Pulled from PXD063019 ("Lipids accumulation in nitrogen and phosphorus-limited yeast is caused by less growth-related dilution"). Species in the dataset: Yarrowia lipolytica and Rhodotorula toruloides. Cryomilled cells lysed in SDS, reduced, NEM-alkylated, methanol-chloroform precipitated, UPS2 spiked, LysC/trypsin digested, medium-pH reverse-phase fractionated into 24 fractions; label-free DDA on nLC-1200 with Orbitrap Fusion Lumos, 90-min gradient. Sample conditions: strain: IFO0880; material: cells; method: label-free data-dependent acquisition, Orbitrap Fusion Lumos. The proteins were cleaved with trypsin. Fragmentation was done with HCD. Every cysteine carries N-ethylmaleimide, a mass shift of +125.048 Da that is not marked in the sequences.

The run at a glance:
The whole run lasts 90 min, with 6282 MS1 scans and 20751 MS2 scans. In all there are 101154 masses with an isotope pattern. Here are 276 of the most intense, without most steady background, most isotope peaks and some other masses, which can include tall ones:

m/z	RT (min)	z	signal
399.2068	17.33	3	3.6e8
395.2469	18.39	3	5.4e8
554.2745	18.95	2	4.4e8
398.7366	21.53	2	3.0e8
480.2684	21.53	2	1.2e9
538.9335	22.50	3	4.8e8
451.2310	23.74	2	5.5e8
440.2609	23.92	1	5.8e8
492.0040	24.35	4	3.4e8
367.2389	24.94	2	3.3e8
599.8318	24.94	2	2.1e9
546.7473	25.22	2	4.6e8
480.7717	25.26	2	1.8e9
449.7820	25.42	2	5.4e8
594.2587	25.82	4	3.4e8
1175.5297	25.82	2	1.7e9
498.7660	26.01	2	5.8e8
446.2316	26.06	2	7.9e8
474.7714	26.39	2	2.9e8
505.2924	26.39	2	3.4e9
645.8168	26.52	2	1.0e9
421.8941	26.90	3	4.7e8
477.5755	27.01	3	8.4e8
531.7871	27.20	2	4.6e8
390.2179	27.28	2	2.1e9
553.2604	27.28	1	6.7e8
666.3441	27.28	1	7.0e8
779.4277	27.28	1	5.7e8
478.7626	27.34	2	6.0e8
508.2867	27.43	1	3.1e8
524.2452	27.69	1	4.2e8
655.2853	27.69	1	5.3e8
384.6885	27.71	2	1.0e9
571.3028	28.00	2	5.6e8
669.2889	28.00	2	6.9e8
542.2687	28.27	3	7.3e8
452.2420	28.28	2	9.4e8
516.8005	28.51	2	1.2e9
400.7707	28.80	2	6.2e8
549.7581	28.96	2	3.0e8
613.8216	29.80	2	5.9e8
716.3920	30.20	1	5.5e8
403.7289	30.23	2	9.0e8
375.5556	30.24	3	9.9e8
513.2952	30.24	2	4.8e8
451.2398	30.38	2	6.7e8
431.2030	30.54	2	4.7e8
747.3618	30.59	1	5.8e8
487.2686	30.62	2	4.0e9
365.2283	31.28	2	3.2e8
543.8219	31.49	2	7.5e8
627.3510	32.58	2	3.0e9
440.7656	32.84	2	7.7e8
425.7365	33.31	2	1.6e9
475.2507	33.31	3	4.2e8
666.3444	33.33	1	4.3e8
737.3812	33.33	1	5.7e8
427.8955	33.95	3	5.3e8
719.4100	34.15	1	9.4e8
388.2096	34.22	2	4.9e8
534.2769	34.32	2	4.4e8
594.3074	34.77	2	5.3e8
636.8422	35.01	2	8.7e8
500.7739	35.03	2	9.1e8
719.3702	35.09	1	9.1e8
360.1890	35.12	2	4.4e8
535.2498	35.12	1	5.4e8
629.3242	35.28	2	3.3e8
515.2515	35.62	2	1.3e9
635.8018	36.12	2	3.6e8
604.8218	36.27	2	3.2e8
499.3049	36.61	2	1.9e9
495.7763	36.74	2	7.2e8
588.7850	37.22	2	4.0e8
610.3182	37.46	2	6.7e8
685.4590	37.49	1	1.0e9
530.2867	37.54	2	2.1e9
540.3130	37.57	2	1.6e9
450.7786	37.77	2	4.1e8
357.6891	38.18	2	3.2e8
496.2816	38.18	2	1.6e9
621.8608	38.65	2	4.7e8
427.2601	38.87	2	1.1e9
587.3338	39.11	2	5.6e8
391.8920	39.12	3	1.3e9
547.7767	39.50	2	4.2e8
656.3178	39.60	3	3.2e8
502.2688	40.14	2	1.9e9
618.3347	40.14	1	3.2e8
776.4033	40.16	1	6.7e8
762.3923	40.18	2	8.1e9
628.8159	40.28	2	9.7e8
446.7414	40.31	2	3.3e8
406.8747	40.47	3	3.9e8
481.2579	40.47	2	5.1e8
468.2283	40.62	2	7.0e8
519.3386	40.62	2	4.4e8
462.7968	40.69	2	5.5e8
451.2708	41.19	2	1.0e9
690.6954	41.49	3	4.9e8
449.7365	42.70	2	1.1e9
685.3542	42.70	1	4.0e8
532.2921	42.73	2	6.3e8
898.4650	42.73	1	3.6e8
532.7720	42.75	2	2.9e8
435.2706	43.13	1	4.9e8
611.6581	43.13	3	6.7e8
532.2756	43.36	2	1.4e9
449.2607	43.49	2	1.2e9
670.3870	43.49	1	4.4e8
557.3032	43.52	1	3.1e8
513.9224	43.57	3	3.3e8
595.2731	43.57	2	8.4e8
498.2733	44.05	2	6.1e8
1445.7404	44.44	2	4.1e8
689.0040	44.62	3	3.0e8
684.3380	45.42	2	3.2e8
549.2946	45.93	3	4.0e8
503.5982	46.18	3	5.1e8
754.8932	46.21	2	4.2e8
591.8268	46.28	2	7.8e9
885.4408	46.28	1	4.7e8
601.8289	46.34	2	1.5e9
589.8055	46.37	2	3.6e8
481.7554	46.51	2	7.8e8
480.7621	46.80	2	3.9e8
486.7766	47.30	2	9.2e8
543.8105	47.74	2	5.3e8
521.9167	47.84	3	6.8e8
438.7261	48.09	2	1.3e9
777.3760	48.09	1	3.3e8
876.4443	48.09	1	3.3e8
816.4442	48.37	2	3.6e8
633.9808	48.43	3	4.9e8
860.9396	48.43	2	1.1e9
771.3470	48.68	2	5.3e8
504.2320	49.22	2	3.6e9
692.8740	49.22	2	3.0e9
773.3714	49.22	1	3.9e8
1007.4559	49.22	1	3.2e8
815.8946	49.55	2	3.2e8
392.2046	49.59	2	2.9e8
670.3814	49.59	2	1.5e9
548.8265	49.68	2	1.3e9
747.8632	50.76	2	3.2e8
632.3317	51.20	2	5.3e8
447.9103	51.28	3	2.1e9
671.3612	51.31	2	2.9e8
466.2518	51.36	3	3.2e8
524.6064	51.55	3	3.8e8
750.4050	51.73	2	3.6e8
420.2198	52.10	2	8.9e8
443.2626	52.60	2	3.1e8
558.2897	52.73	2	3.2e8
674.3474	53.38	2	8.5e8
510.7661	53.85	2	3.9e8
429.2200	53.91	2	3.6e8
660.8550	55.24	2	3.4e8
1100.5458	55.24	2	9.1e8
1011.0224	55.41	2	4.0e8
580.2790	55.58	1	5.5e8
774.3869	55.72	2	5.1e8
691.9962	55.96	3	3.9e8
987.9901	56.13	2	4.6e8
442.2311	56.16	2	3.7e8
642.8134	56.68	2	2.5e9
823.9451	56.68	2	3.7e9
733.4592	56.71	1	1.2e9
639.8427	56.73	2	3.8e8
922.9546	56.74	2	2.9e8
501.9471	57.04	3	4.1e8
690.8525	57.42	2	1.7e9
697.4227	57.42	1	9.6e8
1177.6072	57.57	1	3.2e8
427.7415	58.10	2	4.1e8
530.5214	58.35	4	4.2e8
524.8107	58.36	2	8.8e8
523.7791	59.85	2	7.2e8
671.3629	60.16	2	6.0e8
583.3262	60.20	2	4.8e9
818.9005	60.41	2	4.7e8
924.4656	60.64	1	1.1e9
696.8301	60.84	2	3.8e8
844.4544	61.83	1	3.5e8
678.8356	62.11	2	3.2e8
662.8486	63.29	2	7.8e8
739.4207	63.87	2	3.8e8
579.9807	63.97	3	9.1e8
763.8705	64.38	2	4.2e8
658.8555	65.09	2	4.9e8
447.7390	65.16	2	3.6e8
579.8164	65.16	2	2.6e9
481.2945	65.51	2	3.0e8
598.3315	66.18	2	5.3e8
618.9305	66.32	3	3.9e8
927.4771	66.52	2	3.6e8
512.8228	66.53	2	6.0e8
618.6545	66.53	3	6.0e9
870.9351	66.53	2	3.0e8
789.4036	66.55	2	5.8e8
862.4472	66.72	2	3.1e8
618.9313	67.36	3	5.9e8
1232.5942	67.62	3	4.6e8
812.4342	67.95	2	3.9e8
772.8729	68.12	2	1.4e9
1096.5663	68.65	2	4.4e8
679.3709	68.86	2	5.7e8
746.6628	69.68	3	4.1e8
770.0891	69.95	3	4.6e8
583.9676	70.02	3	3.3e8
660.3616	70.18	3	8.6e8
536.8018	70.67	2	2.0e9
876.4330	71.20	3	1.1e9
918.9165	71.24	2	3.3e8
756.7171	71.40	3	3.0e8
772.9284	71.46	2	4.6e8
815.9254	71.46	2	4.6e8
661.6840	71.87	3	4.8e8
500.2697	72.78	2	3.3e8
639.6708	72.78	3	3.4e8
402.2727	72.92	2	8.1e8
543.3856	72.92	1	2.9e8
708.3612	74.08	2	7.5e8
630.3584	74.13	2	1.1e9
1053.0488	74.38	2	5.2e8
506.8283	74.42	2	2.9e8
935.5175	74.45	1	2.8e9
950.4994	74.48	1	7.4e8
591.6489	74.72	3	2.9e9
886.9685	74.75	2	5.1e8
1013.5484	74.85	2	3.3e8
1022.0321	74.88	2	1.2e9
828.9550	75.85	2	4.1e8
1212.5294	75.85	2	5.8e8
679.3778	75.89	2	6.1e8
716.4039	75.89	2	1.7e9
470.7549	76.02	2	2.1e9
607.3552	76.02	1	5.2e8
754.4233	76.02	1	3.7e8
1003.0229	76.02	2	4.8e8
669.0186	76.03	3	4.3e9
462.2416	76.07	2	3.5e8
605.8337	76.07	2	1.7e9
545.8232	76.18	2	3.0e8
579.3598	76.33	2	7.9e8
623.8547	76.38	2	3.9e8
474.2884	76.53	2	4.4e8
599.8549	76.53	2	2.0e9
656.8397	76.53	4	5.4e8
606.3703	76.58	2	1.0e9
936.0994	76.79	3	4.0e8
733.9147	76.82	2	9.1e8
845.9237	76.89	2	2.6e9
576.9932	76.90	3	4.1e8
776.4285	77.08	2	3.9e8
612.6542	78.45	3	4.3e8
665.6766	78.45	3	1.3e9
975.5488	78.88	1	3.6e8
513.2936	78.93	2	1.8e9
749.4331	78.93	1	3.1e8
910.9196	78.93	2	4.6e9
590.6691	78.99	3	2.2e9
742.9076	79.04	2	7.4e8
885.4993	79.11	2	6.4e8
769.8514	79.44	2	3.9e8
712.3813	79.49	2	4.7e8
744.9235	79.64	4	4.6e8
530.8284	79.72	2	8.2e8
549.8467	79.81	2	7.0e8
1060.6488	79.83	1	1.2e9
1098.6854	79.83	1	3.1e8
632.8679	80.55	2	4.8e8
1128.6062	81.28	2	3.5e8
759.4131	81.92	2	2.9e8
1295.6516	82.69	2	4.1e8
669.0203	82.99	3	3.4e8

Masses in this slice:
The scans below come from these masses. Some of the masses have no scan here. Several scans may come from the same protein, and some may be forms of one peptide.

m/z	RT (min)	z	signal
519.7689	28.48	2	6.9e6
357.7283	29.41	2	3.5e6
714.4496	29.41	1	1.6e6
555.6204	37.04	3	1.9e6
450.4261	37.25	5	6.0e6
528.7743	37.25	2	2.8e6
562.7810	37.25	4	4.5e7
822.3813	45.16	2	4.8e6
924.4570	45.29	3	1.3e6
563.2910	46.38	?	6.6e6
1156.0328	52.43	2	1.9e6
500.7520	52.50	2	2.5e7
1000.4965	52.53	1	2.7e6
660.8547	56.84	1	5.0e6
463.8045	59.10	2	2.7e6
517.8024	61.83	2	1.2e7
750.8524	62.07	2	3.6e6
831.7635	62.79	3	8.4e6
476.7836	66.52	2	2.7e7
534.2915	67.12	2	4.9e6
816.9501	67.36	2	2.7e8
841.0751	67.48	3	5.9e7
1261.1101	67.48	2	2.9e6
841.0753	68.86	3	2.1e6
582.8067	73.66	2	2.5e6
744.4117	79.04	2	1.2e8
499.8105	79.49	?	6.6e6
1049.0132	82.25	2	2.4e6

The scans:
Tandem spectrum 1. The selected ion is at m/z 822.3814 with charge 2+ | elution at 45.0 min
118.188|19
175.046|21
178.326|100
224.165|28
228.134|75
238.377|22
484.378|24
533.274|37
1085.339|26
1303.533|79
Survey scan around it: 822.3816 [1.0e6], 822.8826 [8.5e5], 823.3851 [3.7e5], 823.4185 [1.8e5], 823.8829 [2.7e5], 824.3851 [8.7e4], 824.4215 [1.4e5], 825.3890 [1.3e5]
Candidate peptides:
#1 VQLPDANEDEPGTMK (tentative)
Ion assignments: 228.134 [b2+], 533.274 [y5+], 1303.533 [y12+]

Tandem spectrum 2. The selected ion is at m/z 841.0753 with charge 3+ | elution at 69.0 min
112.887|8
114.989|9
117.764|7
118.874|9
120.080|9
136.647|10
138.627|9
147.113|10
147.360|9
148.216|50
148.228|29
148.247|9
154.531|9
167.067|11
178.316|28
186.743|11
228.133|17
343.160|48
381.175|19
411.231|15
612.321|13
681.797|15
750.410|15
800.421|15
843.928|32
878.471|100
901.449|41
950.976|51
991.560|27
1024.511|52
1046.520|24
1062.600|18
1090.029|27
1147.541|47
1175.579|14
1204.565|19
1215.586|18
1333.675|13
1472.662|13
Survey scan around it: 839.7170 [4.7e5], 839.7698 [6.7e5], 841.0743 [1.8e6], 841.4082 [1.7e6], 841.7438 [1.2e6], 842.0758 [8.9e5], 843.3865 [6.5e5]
Candidate peptides:
#1 LNDMFVDTHNTGNALGAGLQAAYK (firm)
Ion assignments: 120.080 [immonium F], 147.113 [y1+], 228.133 [b2+], 343.160 [b3+], 411.231 [y8++], 750.410 [y7+], 843.928 [y17++], 878.471 [y9+], 901.449 [y18++], 950.976 [y19++], 991.560 [y10+], 1024.511 [y20++], 1062.600 [y11+], 1090.029 [y21++], 1147.541 [y22++], 1204.565 [y23++]

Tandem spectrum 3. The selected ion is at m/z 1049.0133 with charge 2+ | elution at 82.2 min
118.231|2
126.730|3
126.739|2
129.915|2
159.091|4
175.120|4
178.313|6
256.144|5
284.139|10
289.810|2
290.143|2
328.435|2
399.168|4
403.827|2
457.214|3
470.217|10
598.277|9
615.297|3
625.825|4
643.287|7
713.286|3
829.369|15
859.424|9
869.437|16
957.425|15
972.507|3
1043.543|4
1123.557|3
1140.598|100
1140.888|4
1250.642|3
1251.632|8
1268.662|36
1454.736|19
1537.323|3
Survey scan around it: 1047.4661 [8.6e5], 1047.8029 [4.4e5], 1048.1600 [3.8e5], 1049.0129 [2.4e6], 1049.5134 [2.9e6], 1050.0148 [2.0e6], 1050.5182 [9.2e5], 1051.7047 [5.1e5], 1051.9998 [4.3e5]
Candidate peptides:
#1 LMDPWWQPAIEQQAIDR (firm)
Ion assignments: 159.091 [immonium W], 175.120 [y1+], 256.144 [internal PW-CO], 284.139 [internal PW], 290.143 [y2+], 399.168 [internal DPW], 457.214 [b4+], 470.217 [internal PWW], 598.277 [internal PWWQ], 615.297 [a5+], 625.825 [y11-H2O++], 643.287 [b5+], 829.369 [b6+], 859.424 [y7+], 869.437 [y14++], 957.425 [b7+], 972.507 [y8+], 1043.543 [y9+], 1140.598 [y10+], 1250.642 [y11-H2O+], 1251.632 [y11-NH3+], 1268.662 [y11+], 1454.736 [y12+]

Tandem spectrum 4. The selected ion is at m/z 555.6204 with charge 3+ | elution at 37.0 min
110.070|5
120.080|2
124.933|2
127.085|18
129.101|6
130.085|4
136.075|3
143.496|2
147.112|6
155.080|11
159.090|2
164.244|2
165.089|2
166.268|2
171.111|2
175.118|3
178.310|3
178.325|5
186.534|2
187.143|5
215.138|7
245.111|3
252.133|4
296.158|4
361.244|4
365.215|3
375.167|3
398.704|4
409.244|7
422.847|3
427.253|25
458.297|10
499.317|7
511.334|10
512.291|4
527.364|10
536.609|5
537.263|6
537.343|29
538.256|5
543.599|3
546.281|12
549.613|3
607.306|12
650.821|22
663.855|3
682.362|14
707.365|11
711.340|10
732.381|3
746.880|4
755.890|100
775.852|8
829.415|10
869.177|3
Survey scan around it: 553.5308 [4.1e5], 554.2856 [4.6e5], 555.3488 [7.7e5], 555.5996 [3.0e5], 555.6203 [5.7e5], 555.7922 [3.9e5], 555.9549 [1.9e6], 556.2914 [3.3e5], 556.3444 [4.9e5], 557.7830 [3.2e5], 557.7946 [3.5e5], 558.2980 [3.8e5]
Candidate peptides:
#1 GPPLSPYRN[+0.9840]GPPAAGGR (tentative)
Ion assignments: 127.085 [a2+], 136.075 [immonium Y], 155.080 [b2+], 175.118 [y1+], 252.133 [b3+], 365.215 [b4+], 536.609 [y16+++], 549.613 [prec-H2O+++], 607.306 [y12++], 650.821 [y13++], 682.362 [y8+], 707.365 [y14++], 746.880 [y15-H2O++], 755.890 [y15++]

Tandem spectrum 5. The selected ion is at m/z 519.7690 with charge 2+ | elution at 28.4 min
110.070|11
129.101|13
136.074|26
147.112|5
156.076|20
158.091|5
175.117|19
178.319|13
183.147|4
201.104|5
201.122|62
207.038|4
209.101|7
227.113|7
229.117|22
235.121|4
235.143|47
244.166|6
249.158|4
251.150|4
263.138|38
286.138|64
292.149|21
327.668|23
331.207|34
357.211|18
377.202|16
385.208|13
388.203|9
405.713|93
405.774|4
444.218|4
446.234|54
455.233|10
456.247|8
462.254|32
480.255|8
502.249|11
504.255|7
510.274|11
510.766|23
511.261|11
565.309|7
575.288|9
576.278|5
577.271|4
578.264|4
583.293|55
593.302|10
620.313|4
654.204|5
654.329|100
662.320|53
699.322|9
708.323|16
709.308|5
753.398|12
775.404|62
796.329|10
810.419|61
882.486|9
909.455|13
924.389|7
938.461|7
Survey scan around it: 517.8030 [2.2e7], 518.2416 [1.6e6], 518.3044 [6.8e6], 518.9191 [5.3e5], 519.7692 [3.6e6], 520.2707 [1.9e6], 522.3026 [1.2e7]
Candidate peptides:
#1 DLGVAHN[+0.9840]GVR (firm)
Ion assignments: 110.070 [immonium H], 158.091 [y1-NH3+], 175.117 [y1+], 201.122 [a2+], 209.101 [internal AH], 229.117 [b2+], 286.138 [b3+], 292.149 [y5++], 327.668 [y6++], 331.207 [y3+], 357.211 [a4+], 377.202 [y7++], 385.208 [b4+], 405.713 [y8++], 446.234 [y4+], 456.247 [b5+], 462.254 [y9++], 510.766 [prec-H2O++], 565.309 [a6+], 575.288 [b6-H2O+], 583.293 [y5+], 593.302 [b6+], 654.329 [y6+], 708.323 [b7+], 753.398 [y7+], 810.419 [y8+]

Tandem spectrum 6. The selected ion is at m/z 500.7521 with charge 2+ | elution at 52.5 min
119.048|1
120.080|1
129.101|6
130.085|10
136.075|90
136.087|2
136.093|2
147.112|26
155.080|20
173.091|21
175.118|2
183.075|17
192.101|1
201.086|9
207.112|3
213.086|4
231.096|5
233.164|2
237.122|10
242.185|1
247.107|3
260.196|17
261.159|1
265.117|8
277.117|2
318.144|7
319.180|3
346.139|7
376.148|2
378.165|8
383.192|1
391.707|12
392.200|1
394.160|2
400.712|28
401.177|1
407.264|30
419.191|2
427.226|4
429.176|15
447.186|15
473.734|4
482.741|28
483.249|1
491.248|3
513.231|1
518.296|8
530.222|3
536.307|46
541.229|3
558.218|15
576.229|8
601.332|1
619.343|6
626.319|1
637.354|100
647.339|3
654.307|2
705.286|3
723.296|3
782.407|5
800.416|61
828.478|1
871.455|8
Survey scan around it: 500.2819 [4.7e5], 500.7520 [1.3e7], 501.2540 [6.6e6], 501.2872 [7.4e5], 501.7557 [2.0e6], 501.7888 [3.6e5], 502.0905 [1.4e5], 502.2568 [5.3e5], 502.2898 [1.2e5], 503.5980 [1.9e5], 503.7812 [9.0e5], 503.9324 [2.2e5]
Candidate peptides:
#1 EAYTEFLK (firm)
Ion assignments: 120.080 [immonium F], 129.101 [y1-H2O+], 130.085 [y1-NH3+], 136.075 [immonium Y], 147.112 [y1+], 173.091 [a2+], 183.075 [b2-H2O+], 201.086 [b2+], 213.086 [internal TE-H2O], 231.096 [internal TE], 233.164 [internal FL-CO], 237.122 [internal YT-CO], 242.185 [y2-H2O+], 247.107 [internal YT-H2O], 260.196 [y2+], 261.159 [internal FL], 265.117 [internal YT], 277.117 [internal EF], 319.180 [y5++], 346.139 [b3-H2O+], 376.148 [internal YTE-H2O], 378.165 [internal TEF], 391.707 [y6-H2O++], 392.200 [y6-NH3++], 394.160 [internal YTE], 400.712 [y6++], 407.264 [y3+], 427.226 [y7-H2O++], 447.186 [b4-H2O+], 491.248 [internal TEFL], 518.296 [y4-H2O+], 536.307 [y4+], 541.229 [internal YTEF], 576.229 [b5-H2O+], 619.343 [y5-H2O+], 637.354 [y5+], 723.296 [b6-H2O+], 782.407 [y6-H2O+], 800.416 [y6+], 871.455 [y7+]

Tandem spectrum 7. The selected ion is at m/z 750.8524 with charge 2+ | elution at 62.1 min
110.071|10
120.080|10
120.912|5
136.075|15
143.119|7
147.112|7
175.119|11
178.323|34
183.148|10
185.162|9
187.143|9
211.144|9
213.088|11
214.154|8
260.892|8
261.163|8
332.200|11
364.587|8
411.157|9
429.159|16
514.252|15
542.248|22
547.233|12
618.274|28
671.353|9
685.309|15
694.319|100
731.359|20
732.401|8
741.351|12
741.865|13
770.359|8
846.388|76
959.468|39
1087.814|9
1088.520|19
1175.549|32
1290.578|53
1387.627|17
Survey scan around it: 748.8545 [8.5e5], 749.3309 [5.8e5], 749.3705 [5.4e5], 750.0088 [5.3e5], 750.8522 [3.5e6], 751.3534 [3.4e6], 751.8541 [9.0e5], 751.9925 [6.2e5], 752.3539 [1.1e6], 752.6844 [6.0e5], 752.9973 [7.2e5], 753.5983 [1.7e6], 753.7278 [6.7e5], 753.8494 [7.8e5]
Candidate peptides:
#1 LPDSEIDLACSGR (firm)
Ion assignments: 175.119 [y1+], 183.148 [a2+], 211.144 [b2+], 213.088 [internal PD], 514.252 [a5+], 542.248 [b5+], 547.233 [y4+], 618.274 [y5+], 685.309 [y12-H2O++], 694.319 [y12++], 731.359 [y6+], 741.865 [prec-H2O++], 770.359 [b7+], 846.388 [y7+], 959.468 [y8+], 1088.520 [y9+], 1175.549 [y10+], 1290.578 [y11+], 1387.627 [y12+]

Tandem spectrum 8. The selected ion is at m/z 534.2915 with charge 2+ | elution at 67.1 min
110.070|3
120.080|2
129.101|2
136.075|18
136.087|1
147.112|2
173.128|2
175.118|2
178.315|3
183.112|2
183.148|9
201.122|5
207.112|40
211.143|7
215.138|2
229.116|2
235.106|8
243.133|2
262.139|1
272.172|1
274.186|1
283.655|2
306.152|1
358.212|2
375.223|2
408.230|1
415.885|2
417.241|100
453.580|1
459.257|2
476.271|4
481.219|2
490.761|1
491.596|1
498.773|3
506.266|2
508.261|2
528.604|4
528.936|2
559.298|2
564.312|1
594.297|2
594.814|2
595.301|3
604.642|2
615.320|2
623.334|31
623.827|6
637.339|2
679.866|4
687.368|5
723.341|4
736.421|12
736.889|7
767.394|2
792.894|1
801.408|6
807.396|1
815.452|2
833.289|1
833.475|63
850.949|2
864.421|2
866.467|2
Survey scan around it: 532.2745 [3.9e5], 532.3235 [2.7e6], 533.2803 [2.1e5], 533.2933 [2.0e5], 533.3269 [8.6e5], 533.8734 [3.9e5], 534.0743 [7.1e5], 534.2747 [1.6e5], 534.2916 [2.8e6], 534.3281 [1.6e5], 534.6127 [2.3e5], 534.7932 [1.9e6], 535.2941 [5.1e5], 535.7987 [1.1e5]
Candidate peptides:
#1 AYPLFTLDK (firm)
Ion assignments: 120.080 [immonium F], 129.101 [y1-H2O+], 136.075 [immonium Y], 147.112 [y1+], 183.148 [internal PL-CO], 201.122 [internal LD-CO], 207.112 [a2+], 211.143 [internal PL], 215.138 [internal TL], 229.116 [internal LD], 235.106 [b2+], 262.139 [y2+], 358.212 [internal PLF], 375.223 [y3+], 417.241 [y7++], 459.257 [internal PLFT], 476.271 [y4+], 498.773 [y8++], 623.334 [y5+], 687.368 [internal PLFTLD], 736.421 [y6+], 833.475 [y7+]

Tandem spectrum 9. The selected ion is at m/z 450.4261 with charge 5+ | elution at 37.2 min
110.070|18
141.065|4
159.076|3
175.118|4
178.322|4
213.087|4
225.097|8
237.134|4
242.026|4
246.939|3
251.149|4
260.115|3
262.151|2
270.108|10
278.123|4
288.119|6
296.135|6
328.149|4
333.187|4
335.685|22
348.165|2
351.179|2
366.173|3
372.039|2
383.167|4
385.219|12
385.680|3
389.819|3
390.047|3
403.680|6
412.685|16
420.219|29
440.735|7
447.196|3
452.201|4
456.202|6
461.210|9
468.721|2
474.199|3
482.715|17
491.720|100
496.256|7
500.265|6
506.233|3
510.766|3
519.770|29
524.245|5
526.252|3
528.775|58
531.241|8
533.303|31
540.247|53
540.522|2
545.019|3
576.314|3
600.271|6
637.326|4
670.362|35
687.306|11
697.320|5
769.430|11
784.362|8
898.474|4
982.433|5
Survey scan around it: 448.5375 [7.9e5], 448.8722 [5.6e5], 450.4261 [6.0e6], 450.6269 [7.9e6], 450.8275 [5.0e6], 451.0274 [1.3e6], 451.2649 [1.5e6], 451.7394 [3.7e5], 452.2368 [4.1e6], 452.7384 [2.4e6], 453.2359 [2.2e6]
Candidate peptides:
#1 ASHSSSGRPDPLGTEVHLSASR (firm)
Ion assignments: 110.070 [immonium H], 141.065 [b2-H2O+], 159.076 [b2+], 175.118 [y1+], 213.087 [internal PD], 225.097 [internal SH], 237.134 [internal VH], 251.149 [internal HL], 262.151 [y2+], 270.108 [internal GTE-H2O], 278.123 [b3-H2O+], 288.119 [internal GTE], 296.135 [b3+], 328.149 [b10+++], 333.187 [y3+], 335.685 [y6++], 383.167 [b4+], 385.219 [y7++], 385.680 [b8++], 420.219 [y4+], 440.735 [y8-H2O++], 482.715 [b10-H2O++], 491.720 [b10++], 500.265 [y9++], 519.770 [y10-H2O++], 528.775 [y10++], 531.241 [b11-H2O++], 533.303 [y5+], 540.247 [b11++], 576.314 [y11-H2O++], 670.362 [y6+], 769.430 [y7+], 898.474 [y8+], 982.433 [b10+]

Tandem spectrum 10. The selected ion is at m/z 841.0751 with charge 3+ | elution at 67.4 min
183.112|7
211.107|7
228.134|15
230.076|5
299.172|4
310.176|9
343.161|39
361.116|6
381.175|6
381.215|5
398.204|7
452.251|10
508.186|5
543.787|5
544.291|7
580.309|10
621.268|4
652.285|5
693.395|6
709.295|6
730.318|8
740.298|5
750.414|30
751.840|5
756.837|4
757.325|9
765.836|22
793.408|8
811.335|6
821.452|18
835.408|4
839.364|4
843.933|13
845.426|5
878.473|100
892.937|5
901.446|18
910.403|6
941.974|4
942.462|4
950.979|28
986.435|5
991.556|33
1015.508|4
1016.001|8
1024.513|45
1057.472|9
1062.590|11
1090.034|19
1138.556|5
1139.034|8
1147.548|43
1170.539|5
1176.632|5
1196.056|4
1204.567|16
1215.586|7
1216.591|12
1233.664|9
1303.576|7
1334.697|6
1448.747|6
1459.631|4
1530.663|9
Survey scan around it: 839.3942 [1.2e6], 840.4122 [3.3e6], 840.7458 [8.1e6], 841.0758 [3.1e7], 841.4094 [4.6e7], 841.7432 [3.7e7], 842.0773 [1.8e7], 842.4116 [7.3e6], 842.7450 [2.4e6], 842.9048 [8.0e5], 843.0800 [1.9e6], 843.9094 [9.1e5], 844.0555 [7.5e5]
Same precursor as scan 2, but 2 min earlier. Shared peaks include that scan's y11+, y17++, y18++, y19++, y20++, y21++, y22++ and y23++.
Candidate peptides:
#1 LNDMFVDTHNTGNALGAGLQAAYK (firm)
Ion assignments: 211.107 [b2-NH3+], 228.134 [b2+], 230.076 [internal ND], 299.172 [internal NAL], 310.176 [y2+], 343.161 [b3+], 361.116 [internal NDM], 381.215 [y3+], 452.251 [y4+], 508.186 [internal NDMF], 580.309 [y5+], 621.268 [b5+], 693.395 [y6+], 730.318 [b13++], 750.414 [y7+], 756.837 [b14-H2O++], 757.325 [b14-NH3++], 765.836 [b14++], 793.408 [y16++], 821.452 [y8+], 835.408 [prec-NH3+++], 843.933 [y17++], 878.473 [y9+], 892.937 [y18-NH3++], 901.446 [y18++], 941.974 [y19-H2O++], 942.462 [y19-NH3++], 950.979 [y19++], 991.556 [y10+], 1015.508 [y20-H2O++], 1016.001 [y20-NH3++], 1024.513 [y20++], 1062.590 [y11+], 1090.034 [y21++], 1139.034 [y22-NH3++], 1147.548 [y22++], 1176.632 [y12+], 1196.056 [y23-NH3++], 1204.567 [y23++], 1233.664 [y13+], 1334.697 [y14+], 1448.747 [y15+], 1459.631 [b13+], 1530.663 [b14+]

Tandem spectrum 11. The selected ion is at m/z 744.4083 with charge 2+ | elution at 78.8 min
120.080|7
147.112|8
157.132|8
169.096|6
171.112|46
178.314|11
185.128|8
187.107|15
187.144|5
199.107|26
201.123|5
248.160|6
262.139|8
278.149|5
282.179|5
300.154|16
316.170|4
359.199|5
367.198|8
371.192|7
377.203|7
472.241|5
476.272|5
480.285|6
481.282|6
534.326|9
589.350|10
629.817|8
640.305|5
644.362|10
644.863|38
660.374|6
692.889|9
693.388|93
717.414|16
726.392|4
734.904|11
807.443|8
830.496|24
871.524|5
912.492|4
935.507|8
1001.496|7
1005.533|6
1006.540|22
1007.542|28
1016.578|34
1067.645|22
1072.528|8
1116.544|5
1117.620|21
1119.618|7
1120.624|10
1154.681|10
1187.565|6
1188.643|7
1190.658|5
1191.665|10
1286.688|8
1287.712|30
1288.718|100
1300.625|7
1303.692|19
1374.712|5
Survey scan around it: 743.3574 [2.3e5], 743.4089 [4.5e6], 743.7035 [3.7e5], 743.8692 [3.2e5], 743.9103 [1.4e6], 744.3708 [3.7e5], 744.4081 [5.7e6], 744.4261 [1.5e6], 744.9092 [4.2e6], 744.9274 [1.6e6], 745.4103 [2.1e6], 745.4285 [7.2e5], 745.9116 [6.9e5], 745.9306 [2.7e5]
Candidate peptides:
#1 LADATWIQLVETK (firm)
Ion assignments: 147.112 [y1+], 157.132 [a2+], 185.128 [b2+], 248.160 [y2+], 300.154 [b3+], 371.192 [b4+], 377.203 [y3+], 472.241 [b5+], 476.272 [y4+], 589.350 [y5+], 640.305 [b6-H2O+], 717.414 [y6+], 830.496 [y7+], 1016.578 [y8+], 1117.620 [y9+], 1188.643 [y10+], 1303.692 [y11+], 1374.712 [y12+]

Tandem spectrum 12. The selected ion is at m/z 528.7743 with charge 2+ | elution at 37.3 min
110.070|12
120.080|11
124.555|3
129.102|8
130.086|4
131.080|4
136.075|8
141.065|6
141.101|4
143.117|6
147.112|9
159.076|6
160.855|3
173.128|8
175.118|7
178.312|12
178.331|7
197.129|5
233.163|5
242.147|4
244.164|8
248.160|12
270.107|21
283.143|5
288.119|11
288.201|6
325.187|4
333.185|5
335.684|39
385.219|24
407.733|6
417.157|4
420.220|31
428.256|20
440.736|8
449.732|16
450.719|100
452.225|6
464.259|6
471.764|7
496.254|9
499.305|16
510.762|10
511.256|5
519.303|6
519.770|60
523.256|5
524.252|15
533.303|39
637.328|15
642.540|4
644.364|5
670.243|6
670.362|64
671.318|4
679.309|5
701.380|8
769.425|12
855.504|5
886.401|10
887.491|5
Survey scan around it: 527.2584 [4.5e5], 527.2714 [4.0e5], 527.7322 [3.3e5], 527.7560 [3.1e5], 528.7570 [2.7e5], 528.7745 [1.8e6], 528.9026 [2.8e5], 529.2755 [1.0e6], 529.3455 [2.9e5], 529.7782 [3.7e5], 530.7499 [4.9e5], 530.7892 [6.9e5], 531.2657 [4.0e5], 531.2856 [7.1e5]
Against scan 9, the neutral mass is about 1191.56 Da lighter. The two peak together, so the shorter may have broken off the longer in the ion source. Shared peaks include scan 9's y1+, y3+, y4+, y5+, y6+, y6++, y7+ and y7++.
Candidate peptides:
#1 GTEVHLSASR (firm)
Ion assignments: 110.070 [immonium H], 131.080 [a2+], 141.065 [b2-H2O+], 159.076 [b2+], 175.118 [y1+], 270.107 [b3-H2O+], 288.119 [b3+], 333.185 [y3+], 335.684 [y6++], 385.219 [y7++], 420.220 [y4+], 440.736 [y8-H2O++], 449.732 [y8++], 519.770 [prec-H2O++], 524.252 [b5+], 533.303 [y5+], 637.328 [b6+], 670.362 [y6+], 769.425 [y7+]

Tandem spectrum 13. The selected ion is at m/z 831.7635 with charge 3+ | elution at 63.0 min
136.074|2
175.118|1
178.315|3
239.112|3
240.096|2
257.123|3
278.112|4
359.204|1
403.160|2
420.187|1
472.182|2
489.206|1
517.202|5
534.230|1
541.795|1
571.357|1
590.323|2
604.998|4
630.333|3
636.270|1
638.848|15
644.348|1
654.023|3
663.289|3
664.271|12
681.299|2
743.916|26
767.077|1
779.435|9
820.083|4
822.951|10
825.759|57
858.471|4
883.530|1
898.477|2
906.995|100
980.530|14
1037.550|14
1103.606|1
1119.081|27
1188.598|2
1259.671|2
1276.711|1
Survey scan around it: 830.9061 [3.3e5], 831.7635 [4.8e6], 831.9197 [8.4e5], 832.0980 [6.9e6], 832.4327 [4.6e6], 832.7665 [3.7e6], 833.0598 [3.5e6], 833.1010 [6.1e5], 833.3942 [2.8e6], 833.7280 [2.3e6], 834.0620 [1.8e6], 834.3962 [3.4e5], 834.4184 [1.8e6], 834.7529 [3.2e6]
Candidate peptides:
#1 QQYNFPASAPLPPPGQRPFPGAR (firm)
Ion assignments: 136.074 [immonium Y], 175.118 [y1+], 239.112 [b2-H2O+], 240.096 [b2-NH3+], 257.123 [b2+], 278.112 [internal YN], 403.160 [b3-NH3+], 420.187 [b3+], 517.202 [b4-NH3+], 534.230 [b4+], 541.795 [y10++], 590.323 [y11++], 630.333 [y12-NH3++], 638.848 [y12++], 644.348 [y6+], 663.289 [b5-H2O+], 664.271 [b5-NH3+], 681.299 [b5+], 743.916 [y14++], 779.435 [y15++], 822.951 [y16++], 825.759 [prec-H2O+++], 858.471 [y17++], 898.477 [y18-NH3++], 906.995 [y18++], 980.530 [y19++], 1037.550 [y20++], 1119.081 [y21++], 1259.671 [y12-NH3+]

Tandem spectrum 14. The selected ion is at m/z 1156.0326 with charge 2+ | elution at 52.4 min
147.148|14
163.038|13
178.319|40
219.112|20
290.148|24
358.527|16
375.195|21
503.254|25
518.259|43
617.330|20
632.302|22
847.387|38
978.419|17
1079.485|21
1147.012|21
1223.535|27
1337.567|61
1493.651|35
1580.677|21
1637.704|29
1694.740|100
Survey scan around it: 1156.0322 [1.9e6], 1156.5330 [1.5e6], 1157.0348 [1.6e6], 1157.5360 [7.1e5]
Candidate peptides:
#1 FAAVEVGGSGVNGSTMGSAEGAAER (firm)
Ion assignments: 219.112 [b2+], 290.148 [b3+], 375.195 [y3+], 503.254 [y5+], 518.259 [b5+], 617.330 [b6+], 632.302 [y6+], 847.387 [y9+], 978.419 [y10+], 1079.485 [y11+], 1147.012 [prec-H2O++], 1223.535 [y13+], 1337.567 [y14+], 1493.651 [y16+], 1580.677 [y17+], 1637.704 [y18+], 1694.740 [y19+]

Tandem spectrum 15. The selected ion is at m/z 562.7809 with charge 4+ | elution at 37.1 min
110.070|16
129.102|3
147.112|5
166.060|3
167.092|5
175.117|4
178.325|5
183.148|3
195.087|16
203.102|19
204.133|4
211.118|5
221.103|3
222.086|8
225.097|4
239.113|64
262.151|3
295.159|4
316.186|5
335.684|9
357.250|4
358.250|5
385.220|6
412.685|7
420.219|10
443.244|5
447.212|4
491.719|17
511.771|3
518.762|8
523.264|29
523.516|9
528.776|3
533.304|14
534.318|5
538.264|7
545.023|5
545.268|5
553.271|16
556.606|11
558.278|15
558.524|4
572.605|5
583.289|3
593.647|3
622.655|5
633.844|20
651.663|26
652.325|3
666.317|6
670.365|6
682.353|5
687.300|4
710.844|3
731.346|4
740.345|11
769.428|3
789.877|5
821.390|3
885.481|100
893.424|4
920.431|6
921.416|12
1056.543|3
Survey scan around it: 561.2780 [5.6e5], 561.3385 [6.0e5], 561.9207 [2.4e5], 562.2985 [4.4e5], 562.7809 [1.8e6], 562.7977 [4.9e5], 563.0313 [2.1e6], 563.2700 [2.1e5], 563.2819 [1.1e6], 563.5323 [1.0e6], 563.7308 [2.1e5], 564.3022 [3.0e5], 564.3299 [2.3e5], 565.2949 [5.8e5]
The same neutral mass as scan 9, in a different charge state and at about the same time. Recurring here: scan 9's y2+, y4+, y5+, y6+, y6++, y7+, y7++ and y10++.
Candidate peptides:
#1 ASHSSSGRPDPLGTEVHLSASR (firm)
Ion assignments: 110.070 [immonium H], 175.117 [y1+], 262.151 [y2+], 335.684 [y6++], 385.220 [y7++], 420.219 [y4+], 491.719 [b10++], 523.264 [y20++++], 523.516 [y20++++ iso1], 528.776 [y10++], 533.304 [y5+], 545.023 [y21++++], 558.278 [prec-H2O++++], 558.524 [prec-NH3++++], 572.605 [b17+++], 593.647 [y17+++], 622.655 [y18+++], 633.844 [y12++], 651.663 [y19+++], 670.365 [y6+], 682.353 [y13-H2O++], 731.346 [b15-H2O++], 740.345 [b15++], 769.428 [y7+], 789.877 [b16++], 1056.543 [y10+]

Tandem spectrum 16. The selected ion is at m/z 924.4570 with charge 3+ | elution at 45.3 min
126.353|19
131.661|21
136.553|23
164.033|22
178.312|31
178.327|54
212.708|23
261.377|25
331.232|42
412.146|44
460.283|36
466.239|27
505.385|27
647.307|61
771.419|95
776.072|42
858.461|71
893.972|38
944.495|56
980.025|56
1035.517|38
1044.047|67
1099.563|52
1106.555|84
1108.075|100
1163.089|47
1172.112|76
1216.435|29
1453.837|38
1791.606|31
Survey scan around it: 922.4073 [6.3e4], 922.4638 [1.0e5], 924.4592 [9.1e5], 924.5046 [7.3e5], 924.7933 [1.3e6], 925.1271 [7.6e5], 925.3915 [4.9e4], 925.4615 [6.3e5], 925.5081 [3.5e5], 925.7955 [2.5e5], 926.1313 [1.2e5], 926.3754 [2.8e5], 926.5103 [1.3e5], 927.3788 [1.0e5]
Candidate peptides:
#1 GN[+0.9840]GAQQQQATASSPPIKPEQFSTAAQK (good)
Ion assignments: 412.146 [b5-NH3+], 771.419 [y14++], 858.461 [y16++], 893.972 [y17++], 944.495 [y18++], 980.025 [y19++], 1035.517 [y20-NH3++], 1044.047 [y20++], 1099.563 [y21-NH3++], 1106.555 [y10+], 1108.075 [y21++], 1163.089 [y22-H2O++], 1172.112 [y22++]

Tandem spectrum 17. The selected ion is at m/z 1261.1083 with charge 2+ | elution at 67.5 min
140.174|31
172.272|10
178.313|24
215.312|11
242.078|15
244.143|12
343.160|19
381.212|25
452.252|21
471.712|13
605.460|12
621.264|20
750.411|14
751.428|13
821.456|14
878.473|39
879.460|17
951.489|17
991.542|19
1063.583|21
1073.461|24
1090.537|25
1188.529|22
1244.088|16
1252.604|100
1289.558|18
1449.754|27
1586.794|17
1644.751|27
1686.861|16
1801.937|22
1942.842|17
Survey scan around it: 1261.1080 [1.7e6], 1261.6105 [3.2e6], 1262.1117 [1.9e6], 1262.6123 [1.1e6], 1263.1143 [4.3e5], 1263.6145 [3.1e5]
The same neutral mass as scan 10, at another charge and at about the same time. Shared peaks include scan 10's b3+, b5+, y3+, y4+, y7+, y8+, y9+ and y10+.
Candidate peptides:
#1 LNDMFVDTHNTGNALGAGLQAAYK (good)
Ion assignments: 343.160 [b3+], 381.212 [y3+], 452.252 [y4+], 621.264 [b5+], 750.411 [y7+], 821.456 [y8+], 878.473 [y9+], 991.542 [y10+], 1073.461 [b9+], 1252.604 [prec-NH3++], 1686.861 [y17+]

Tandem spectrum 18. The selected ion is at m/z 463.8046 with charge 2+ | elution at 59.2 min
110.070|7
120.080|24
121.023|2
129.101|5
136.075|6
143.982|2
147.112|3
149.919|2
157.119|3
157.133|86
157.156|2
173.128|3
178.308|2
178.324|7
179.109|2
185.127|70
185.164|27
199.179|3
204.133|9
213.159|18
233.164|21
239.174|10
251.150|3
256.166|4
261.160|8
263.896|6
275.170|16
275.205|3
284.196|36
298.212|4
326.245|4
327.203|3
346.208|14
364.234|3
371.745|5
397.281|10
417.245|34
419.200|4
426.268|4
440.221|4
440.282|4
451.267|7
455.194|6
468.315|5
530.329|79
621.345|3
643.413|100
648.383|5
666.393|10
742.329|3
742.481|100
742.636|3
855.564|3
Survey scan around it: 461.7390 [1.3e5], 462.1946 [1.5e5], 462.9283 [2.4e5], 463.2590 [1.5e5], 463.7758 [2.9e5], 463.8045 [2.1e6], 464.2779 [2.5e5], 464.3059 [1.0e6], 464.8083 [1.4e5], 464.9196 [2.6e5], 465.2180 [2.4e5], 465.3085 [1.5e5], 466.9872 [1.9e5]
Candidate peptides:
#1 ALVILAAAGK (firm)
Ion assignments: 129.101 [y1-H2O+], 147.112 [y1+], 157.133 [a2+], 185.127 [b2+], 185.164 [internal LV-CO], 204.133 [y2+], 213.159 [internal LV], 256.166 [internal LAA], 275.170 [y3+], 284.196 [b3+], 298.212 [internal ILA], 326.245 [internal LVI], 327.203 [internal LAAA], 346.208 [y4+], 371.745 [y8++], 397.281 [b4+], 417.245 [y5+], 530.329 [y6+], 643.413 [y7+], 742.481 [y8+], 855.564 [y9+]

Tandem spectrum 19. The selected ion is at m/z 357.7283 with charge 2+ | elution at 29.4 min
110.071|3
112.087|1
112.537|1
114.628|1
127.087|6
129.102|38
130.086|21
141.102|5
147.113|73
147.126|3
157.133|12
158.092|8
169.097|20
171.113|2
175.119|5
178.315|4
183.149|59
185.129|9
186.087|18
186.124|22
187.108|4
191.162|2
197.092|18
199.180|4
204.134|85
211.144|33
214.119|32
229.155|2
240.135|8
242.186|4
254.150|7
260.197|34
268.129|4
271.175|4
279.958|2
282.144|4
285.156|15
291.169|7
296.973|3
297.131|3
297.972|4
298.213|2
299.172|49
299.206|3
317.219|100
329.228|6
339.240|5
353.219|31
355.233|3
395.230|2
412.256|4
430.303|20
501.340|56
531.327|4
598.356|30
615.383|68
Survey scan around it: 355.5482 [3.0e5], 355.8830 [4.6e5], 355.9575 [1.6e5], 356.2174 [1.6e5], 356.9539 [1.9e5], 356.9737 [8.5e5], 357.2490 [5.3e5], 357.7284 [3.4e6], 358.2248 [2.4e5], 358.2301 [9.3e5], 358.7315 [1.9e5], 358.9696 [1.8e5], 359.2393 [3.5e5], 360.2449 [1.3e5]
Candidate peptides:
#1 VNAIIGK (good)
Ion assignments: 129.102 [y1-H2O+], 130.086 [y1-NH3+], 147.113 [y1+], 157.133 [internal AI-CO], 158.092 [internal NA-CO], 171.113 [internal IG], 185.129 [internal AI], 186.087 [internal NA], 186.124 [a2+], 187.108 [y2-NH3+], 197.092 [b2-NH3+], 204.134 [y2+], 214.119 [b2+], 268.129 [b3-NH3+], 285.156 [b3+], 298.213 [internal AII], 299.172 [internal NAI], 299.206 [y3-H2O+], 317.219 [y3+], 355.233 [internal AIIG], 412.256 [internal NAII], 430.303 [y4+], 501.340 [y5+], 598.356 [y6-NH3+], 615.383 [y6+]

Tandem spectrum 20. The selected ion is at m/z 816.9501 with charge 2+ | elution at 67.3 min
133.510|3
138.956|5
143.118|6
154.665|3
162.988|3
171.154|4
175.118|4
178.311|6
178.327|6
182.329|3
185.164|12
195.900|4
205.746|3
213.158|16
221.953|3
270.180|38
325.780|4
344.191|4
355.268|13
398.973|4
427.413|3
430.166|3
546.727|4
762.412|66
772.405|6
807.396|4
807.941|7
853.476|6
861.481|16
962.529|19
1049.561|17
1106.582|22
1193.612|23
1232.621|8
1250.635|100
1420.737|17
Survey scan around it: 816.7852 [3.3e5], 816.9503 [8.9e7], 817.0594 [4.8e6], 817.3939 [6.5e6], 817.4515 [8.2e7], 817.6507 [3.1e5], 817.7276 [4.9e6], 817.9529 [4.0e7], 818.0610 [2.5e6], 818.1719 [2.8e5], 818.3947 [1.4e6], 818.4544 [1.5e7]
Candidate peptides:
#1 VLGIGSGSTVPYVVER (firm)
Ion assignments: 175.118 [y1+], 185.164 [a2+], 213.158 [b2+], 270.180 [b3+], 762.412 [y6+], 807.941 [prec-H2O++], 853.476 [b10-H2O+], 861.481 [y7+], 962.529 [y8+], 1049.561 [y9+], 1106.582 [y10+], 1193.612 [y11+], 1232.621 [y12-H2O+], 1250.635 [y12+], 1420.737 [y14+]

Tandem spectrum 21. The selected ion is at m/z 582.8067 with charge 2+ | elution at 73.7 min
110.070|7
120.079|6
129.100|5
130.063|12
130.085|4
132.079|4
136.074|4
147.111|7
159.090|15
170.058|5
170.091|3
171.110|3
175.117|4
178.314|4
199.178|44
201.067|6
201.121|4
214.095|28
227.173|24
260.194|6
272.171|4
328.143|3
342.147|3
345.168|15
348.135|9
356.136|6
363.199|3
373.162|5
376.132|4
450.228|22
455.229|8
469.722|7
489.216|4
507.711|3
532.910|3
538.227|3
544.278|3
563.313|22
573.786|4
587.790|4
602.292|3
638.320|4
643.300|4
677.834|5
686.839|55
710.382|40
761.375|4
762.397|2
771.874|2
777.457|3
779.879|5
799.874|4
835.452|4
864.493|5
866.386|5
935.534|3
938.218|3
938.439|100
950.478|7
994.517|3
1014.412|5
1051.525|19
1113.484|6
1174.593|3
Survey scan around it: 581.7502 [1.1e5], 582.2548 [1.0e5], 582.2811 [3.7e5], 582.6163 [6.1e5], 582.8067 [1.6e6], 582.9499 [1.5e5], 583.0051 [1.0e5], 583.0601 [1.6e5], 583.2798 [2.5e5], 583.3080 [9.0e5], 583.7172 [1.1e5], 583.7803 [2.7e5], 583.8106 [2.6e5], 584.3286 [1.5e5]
Candidate peptides:
#1 ILCFISSTR (firm)
Ion assignments: 120.079 [immonium F], 175.117 [y1+], 199.178 [a2+], 201.121 [internal IS], 227.173 [b2+], 342.147 [internal LC], 348.135 [internal CF-CO], 363.199 [y3+], 376.132 [internal CF], 450.228 [y4+], 455.229 [b3+], 469.722 [y7++], 489.216 [internal LCF], 563.313 [y5+], 602.292 [b4+], 710.382 [y6+], 938.439 [y7+], 1051.525 [y8+]

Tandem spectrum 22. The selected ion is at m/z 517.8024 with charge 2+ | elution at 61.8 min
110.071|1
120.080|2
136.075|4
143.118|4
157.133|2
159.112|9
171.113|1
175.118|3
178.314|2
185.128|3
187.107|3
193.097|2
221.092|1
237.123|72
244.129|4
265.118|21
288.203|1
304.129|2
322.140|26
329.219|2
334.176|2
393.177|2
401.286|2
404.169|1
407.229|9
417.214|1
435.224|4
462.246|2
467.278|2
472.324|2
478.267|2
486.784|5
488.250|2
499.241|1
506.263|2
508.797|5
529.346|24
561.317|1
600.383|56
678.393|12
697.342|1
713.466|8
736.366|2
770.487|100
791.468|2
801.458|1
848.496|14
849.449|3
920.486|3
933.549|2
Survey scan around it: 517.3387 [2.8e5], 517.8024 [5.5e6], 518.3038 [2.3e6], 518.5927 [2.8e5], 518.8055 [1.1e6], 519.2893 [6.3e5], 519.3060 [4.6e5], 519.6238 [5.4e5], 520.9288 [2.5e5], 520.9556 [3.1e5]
Candidate peptides:
#1 TYGIAGAILR (firm)
Ion assignments: 136.075 [immonium Y], 143.118 [internal GI-CO], 157.133 [internal IA-CO], 171.113 [internal GI], 175.118 [y1+], 185.128 [internal IA], 193.097 [internal YG-CO], 221.092 [internal YG], 237.123 [a2+], 265.118 [b2+], 288.203 [y2+], 304.129 [b3-H2O+], 322.140 [b3+], 334.176 [internal YGI], 401.286 [y3+], 407.229 [a4+], 417.214 [b4-H2O+], 435.224 [b4+], 467.278 [y9++], 472.324 [y4+], 478.267 [a5+], 488.250 [b5-H2O+], 506.263 [b5+], 508.797 [prec-H2O++], 529.346 [y5+], 600.383 [y6+], 713.466 [y7+], 770.487 [y8+], 933.549 [y9+]

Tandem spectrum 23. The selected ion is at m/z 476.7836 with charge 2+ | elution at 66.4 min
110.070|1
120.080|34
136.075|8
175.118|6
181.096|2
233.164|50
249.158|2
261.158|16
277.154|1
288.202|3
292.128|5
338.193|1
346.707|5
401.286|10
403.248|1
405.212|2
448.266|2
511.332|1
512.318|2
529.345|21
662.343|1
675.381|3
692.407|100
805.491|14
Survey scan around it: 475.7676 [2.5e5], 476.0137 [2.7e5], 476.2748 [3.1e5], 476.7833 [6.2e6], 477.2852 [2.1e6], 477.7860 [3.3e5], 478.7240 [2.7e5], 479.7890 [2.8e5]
Candidate peptides:
#1 FLYAAVLR (tentative)
#2 FLAYAVLR (speculative)
The order of two neighbouring residues is in doubt.
Ion assignments (top candidate): 120.080 [immonium F], 136.075 [immonium Y], 175.118 [y1+], 233.164 [a2+], 249.158 [internal LY-CO], 261.158 [b2+], 277.154 [internal LY], 288.202 [y2+], 338.193 [y6-NH3++], 346.707 [y6++], 403.248 [y7++], 405.212 [internal YAAV], 512.318 [y5-NH3+], 529.345 [y5+], 675.381 [y6-NH3+], 692.407 [y6+], 805.491 [y7+]

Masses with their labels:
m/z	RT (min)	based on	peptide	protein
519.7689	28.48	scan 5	DLGVAHN[+0.9840]GVR	GTP cyclohydrolase II (A0A0K3C9F8)
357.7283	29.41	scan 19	VNAIIGK	BY PROTMAP: gi|472584771|gb|EMS22346.1| protein transport protein SEC24 [Rhodosporidium toruloides NP11] gi|647401094|emb|CDR47063.1| RHTO0S13e05512g1_1 [Rhodosporidium toruloides] (A0A0K3CRF7)
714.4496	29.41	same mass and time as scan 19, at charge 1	VNAIIGK	BY PROTMAP: gi|472584771|gb|EMS22346.1| protein transport protein SEC24 [Rhodosporidium toruloides NP11] gi|647401094|emb|CDR47063.1| RHTO0S13e05512g1_1 [Rhodosporidium toruloides] (A0A0K3CRF7)
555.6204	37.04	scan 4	GPPLSPYRN[+0.9840]GPPAAGGR (only a guess)	BY PROTMAP: gi|472584771|gb|EMS22346.1| protein transport protein SEC24 [Rhodosporidium toruloides NP11] gi|647401094|emb|CDR47063.1| RHTO0S13e05512g1_1 [Rhodosporidium toruloides] (A0A0K3CRF7), if the peptide is right
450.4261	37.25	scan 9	ASHSSSGRPDPLGTEVHLSASR	Ribose-5-phosphate isomerase (A0A0K3CC83)
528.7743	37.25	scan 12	GTEVHLSASR	Ribose-5-phosphate isomerase (A0A0K3CC83)
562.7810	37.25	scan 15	ASHSSSGRPDPLGTEVHLSASR	Ribose-5-phosphate isomerase (A0A0K3CC83)
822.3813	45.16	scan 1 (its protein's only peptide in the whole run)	VQLPDANEDEPGTMK (uncertain)	FAD/NAD(P)-binding domain-containing protein (A0A2T0A1M3), if the peptide is right (rests on one peptide)
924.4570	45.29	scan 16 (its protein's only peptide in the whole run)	GN[+0.9840]GAQQQQATASSPPIKPEQFSTAAQK	BY PROTMAP: gi|472583875|gb|EMS21491.1| ARID/BRIGHT DNA-binding domain containing protein [Rhodosporidium toruloides NP11] gi|647403639|emb|CDR49728.1| RHTO0S31e00254g1_1 [Rhodosporidium toruloides] (A0A0K3CRP0) (rests on one peptide)
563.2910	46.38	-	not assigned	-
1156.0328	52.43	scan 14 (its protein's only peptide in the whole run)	FAAVEVGGSGVNGSTMGSAEGAAER	Uncharacterized protein (A0A2T0ADB6) (rests on one peptide)
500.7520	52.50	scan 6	EAYTEFLK	BY PROTMAP: gi|472588572|gb|EMS26044.1| paired amphipathic helix protein Sin3a [Rhodosporidium toruloides NP11] gi|647396361|emb|CDR38474.1| RHTO0S03e09912g1_1 [Rhodosporidium toruloides] (A0A0K3CBT2)
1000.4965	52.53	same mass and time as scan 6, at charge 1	EAYTEFLK	BY PROTMAP: gi|472588572|gb|EMS26044.1| paired amphipathic helix protein Sin3a [Rhodosporidium toruloides NP11] gi|647396361|emb|CDR38474.1| RHTO0S03e09912g1_1 [Rhodosporidium toruloides] (A0A0K3CBT2)
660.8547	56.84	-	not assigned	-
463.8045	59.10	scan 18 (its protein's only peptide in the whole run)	ALVILAAAGK	Alpha-aminoadipate reductase (A0A0K3CL97) (rests on one peptide)
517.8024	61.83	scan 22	TYGIAGAILR	GTP cyclohydrolase II (A0A0K3C9F8)
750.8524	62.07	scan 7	LPDSEIDLACSGR	BY PROTMAP: gi|472588572|gb|EMS26044.1| paired amphipathic helix protein Sin3a [Rhodosporidium toruloides NP11] gi|647396361|emb|CDR38474.1| RHTO0S03e09912g1_1 [Rhodosporidium toruloides] (A0A0K3CBT2)
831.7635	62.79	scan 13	QQYNFPASAPLPPPGQRPFPGAR	BY PROTMAP: gi|472584771|gb|EMS22346.1| protein transport protein SEC24 [Rhodosporidium toruloides NP11] gi|647401094|emb|CDR47063.1| RHTO0S13e05512g1_1 [Rhodosporidium toruloides] (A0A0K3CRF7)
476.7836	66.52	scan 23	FLYAAVLR (only a guess)	-
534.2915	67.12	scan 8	AYPLFTLDK	BY PROTMAP: gi|472588572|gb|EMS26044.1| paired amphipathic helix protein Sin3a [Rhodosporidium toruloides NP11] gi|647396361|emb|CDR38474.1| RHTO0S03e09912g1_1 [Rhodosporidium toruloides] (A0A0K3CBT2)
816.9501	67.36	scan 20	VLGIGSGSTVPYVVER	Ribose-5-phosphate isomerase (A0A0K3CC83)
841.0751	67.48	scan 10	LNDMFVDTHNTGNALGAGLQAAYK	BY PROTMAP: gi|472584771|gb|EMS22346.1| protein transport protein SEC24 [Rhodosporidium toruloides NP11] gi|647401094|emb|CDR47063.1| RHTO0S13e05512g1_1 [Rhodosporidium toruloides] (A0A0K3CRF7)
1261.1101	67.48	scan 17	LNDMFVDTHNTGNALGAGLQAAYK	BY PROTMAP: gi|472584771|gb|EMS22346.1| protein transport protein SEC24 [Rhodosporidium toruloides NP11] gi|647401094|emb|CDR47063.1| RHTO0S13e05512g1_1 [Rhodosporidium toruloides] (A0A0K3CRF7)
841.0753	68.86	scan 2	LNDMFVDTHNTGNALGAGLQAAYK	BY PROTMAP: gi|472584771|gb|EMS22346.1| protein transport protein SEC24 [Rhodosporidium toruloides NP11] gi|647401094|emb|CDR47063.1| RHTO0S13e05512g1_1 [Rhodosporidium toruloides] (A0A0K3CRF7)
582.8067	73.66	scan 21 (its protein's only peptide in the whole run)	ILCFISSTR	Helicase SWR1 (A0A2T0A5L7) (rests on one peptide)
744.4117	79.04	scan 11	LADATWIQLVETK	BY PROTMAP: gi|472588572|gb|EMS26044.1| paired amphipathic helix protein Sin3a [Rhodosporidium toruloides NP11] gi|647396361|emb|CDR38474.1| RHTO0S03e09912g1_1 [Rhodosporidium toruloides] (A0A0K3CBT2)
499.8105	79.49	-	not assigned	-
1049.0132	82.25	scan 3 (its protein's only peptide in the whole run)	LMDPWWQPAIEQQAIDR	RHTO0S05e01992g1_1 (A0A061B019) (rests on one peptide)

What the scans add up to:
- Scans 2, 10, 13, 17 and 19: 3 peptides of BY PROTMAP: gi|472584771|gb|EMS22346.1| protein transport protein SEC24 [Rhodosporidium toruloides NP11] gi|647401094|emb|CDR47063.1| RHTO0S13e05512g1_1 [Rhodosporidium toruloides] (FGENESH: predicted gene_18.115, A0A0K3CRF7). These scans cover residues 36-58, 555-578 and 989-995 of its 1054 residues. Scan 4 may belong here too.
- Scans 5 and 22: 2 peptides of GTP cyclohydrolase II (FGENESH: predicted gene_2.563, A0A0K3C9F8). These scans cover residues 493-512 of its 720 residues.
- Scans 6, 7, 8 and 11: 4 peptides of BY PROTMAP: gi|472588572|gb|EMS26044.1| paired amphipathic helix protein Sin3a [Rhodosporidium toruloides NP11] gi|647396361|emb|CDR38474.1| RHTO0S03e09912g1_1 [Rhodosporidium toruloides] (FGENESH: predicted gene_1.462, A0A0K3CBT2). These scans cover residues 605-612, 692-704, 1098-1110 and 1230-1238 of its 1487 residues.
- Scans 9, 12, 15 and 20: 3 peptides of Ribose-5-phosphate isomerase (FGENESH: predicted gene_3.472, A0A0K3CC83). These scans cover residues 36-57 and 101-116 of its 335 residues.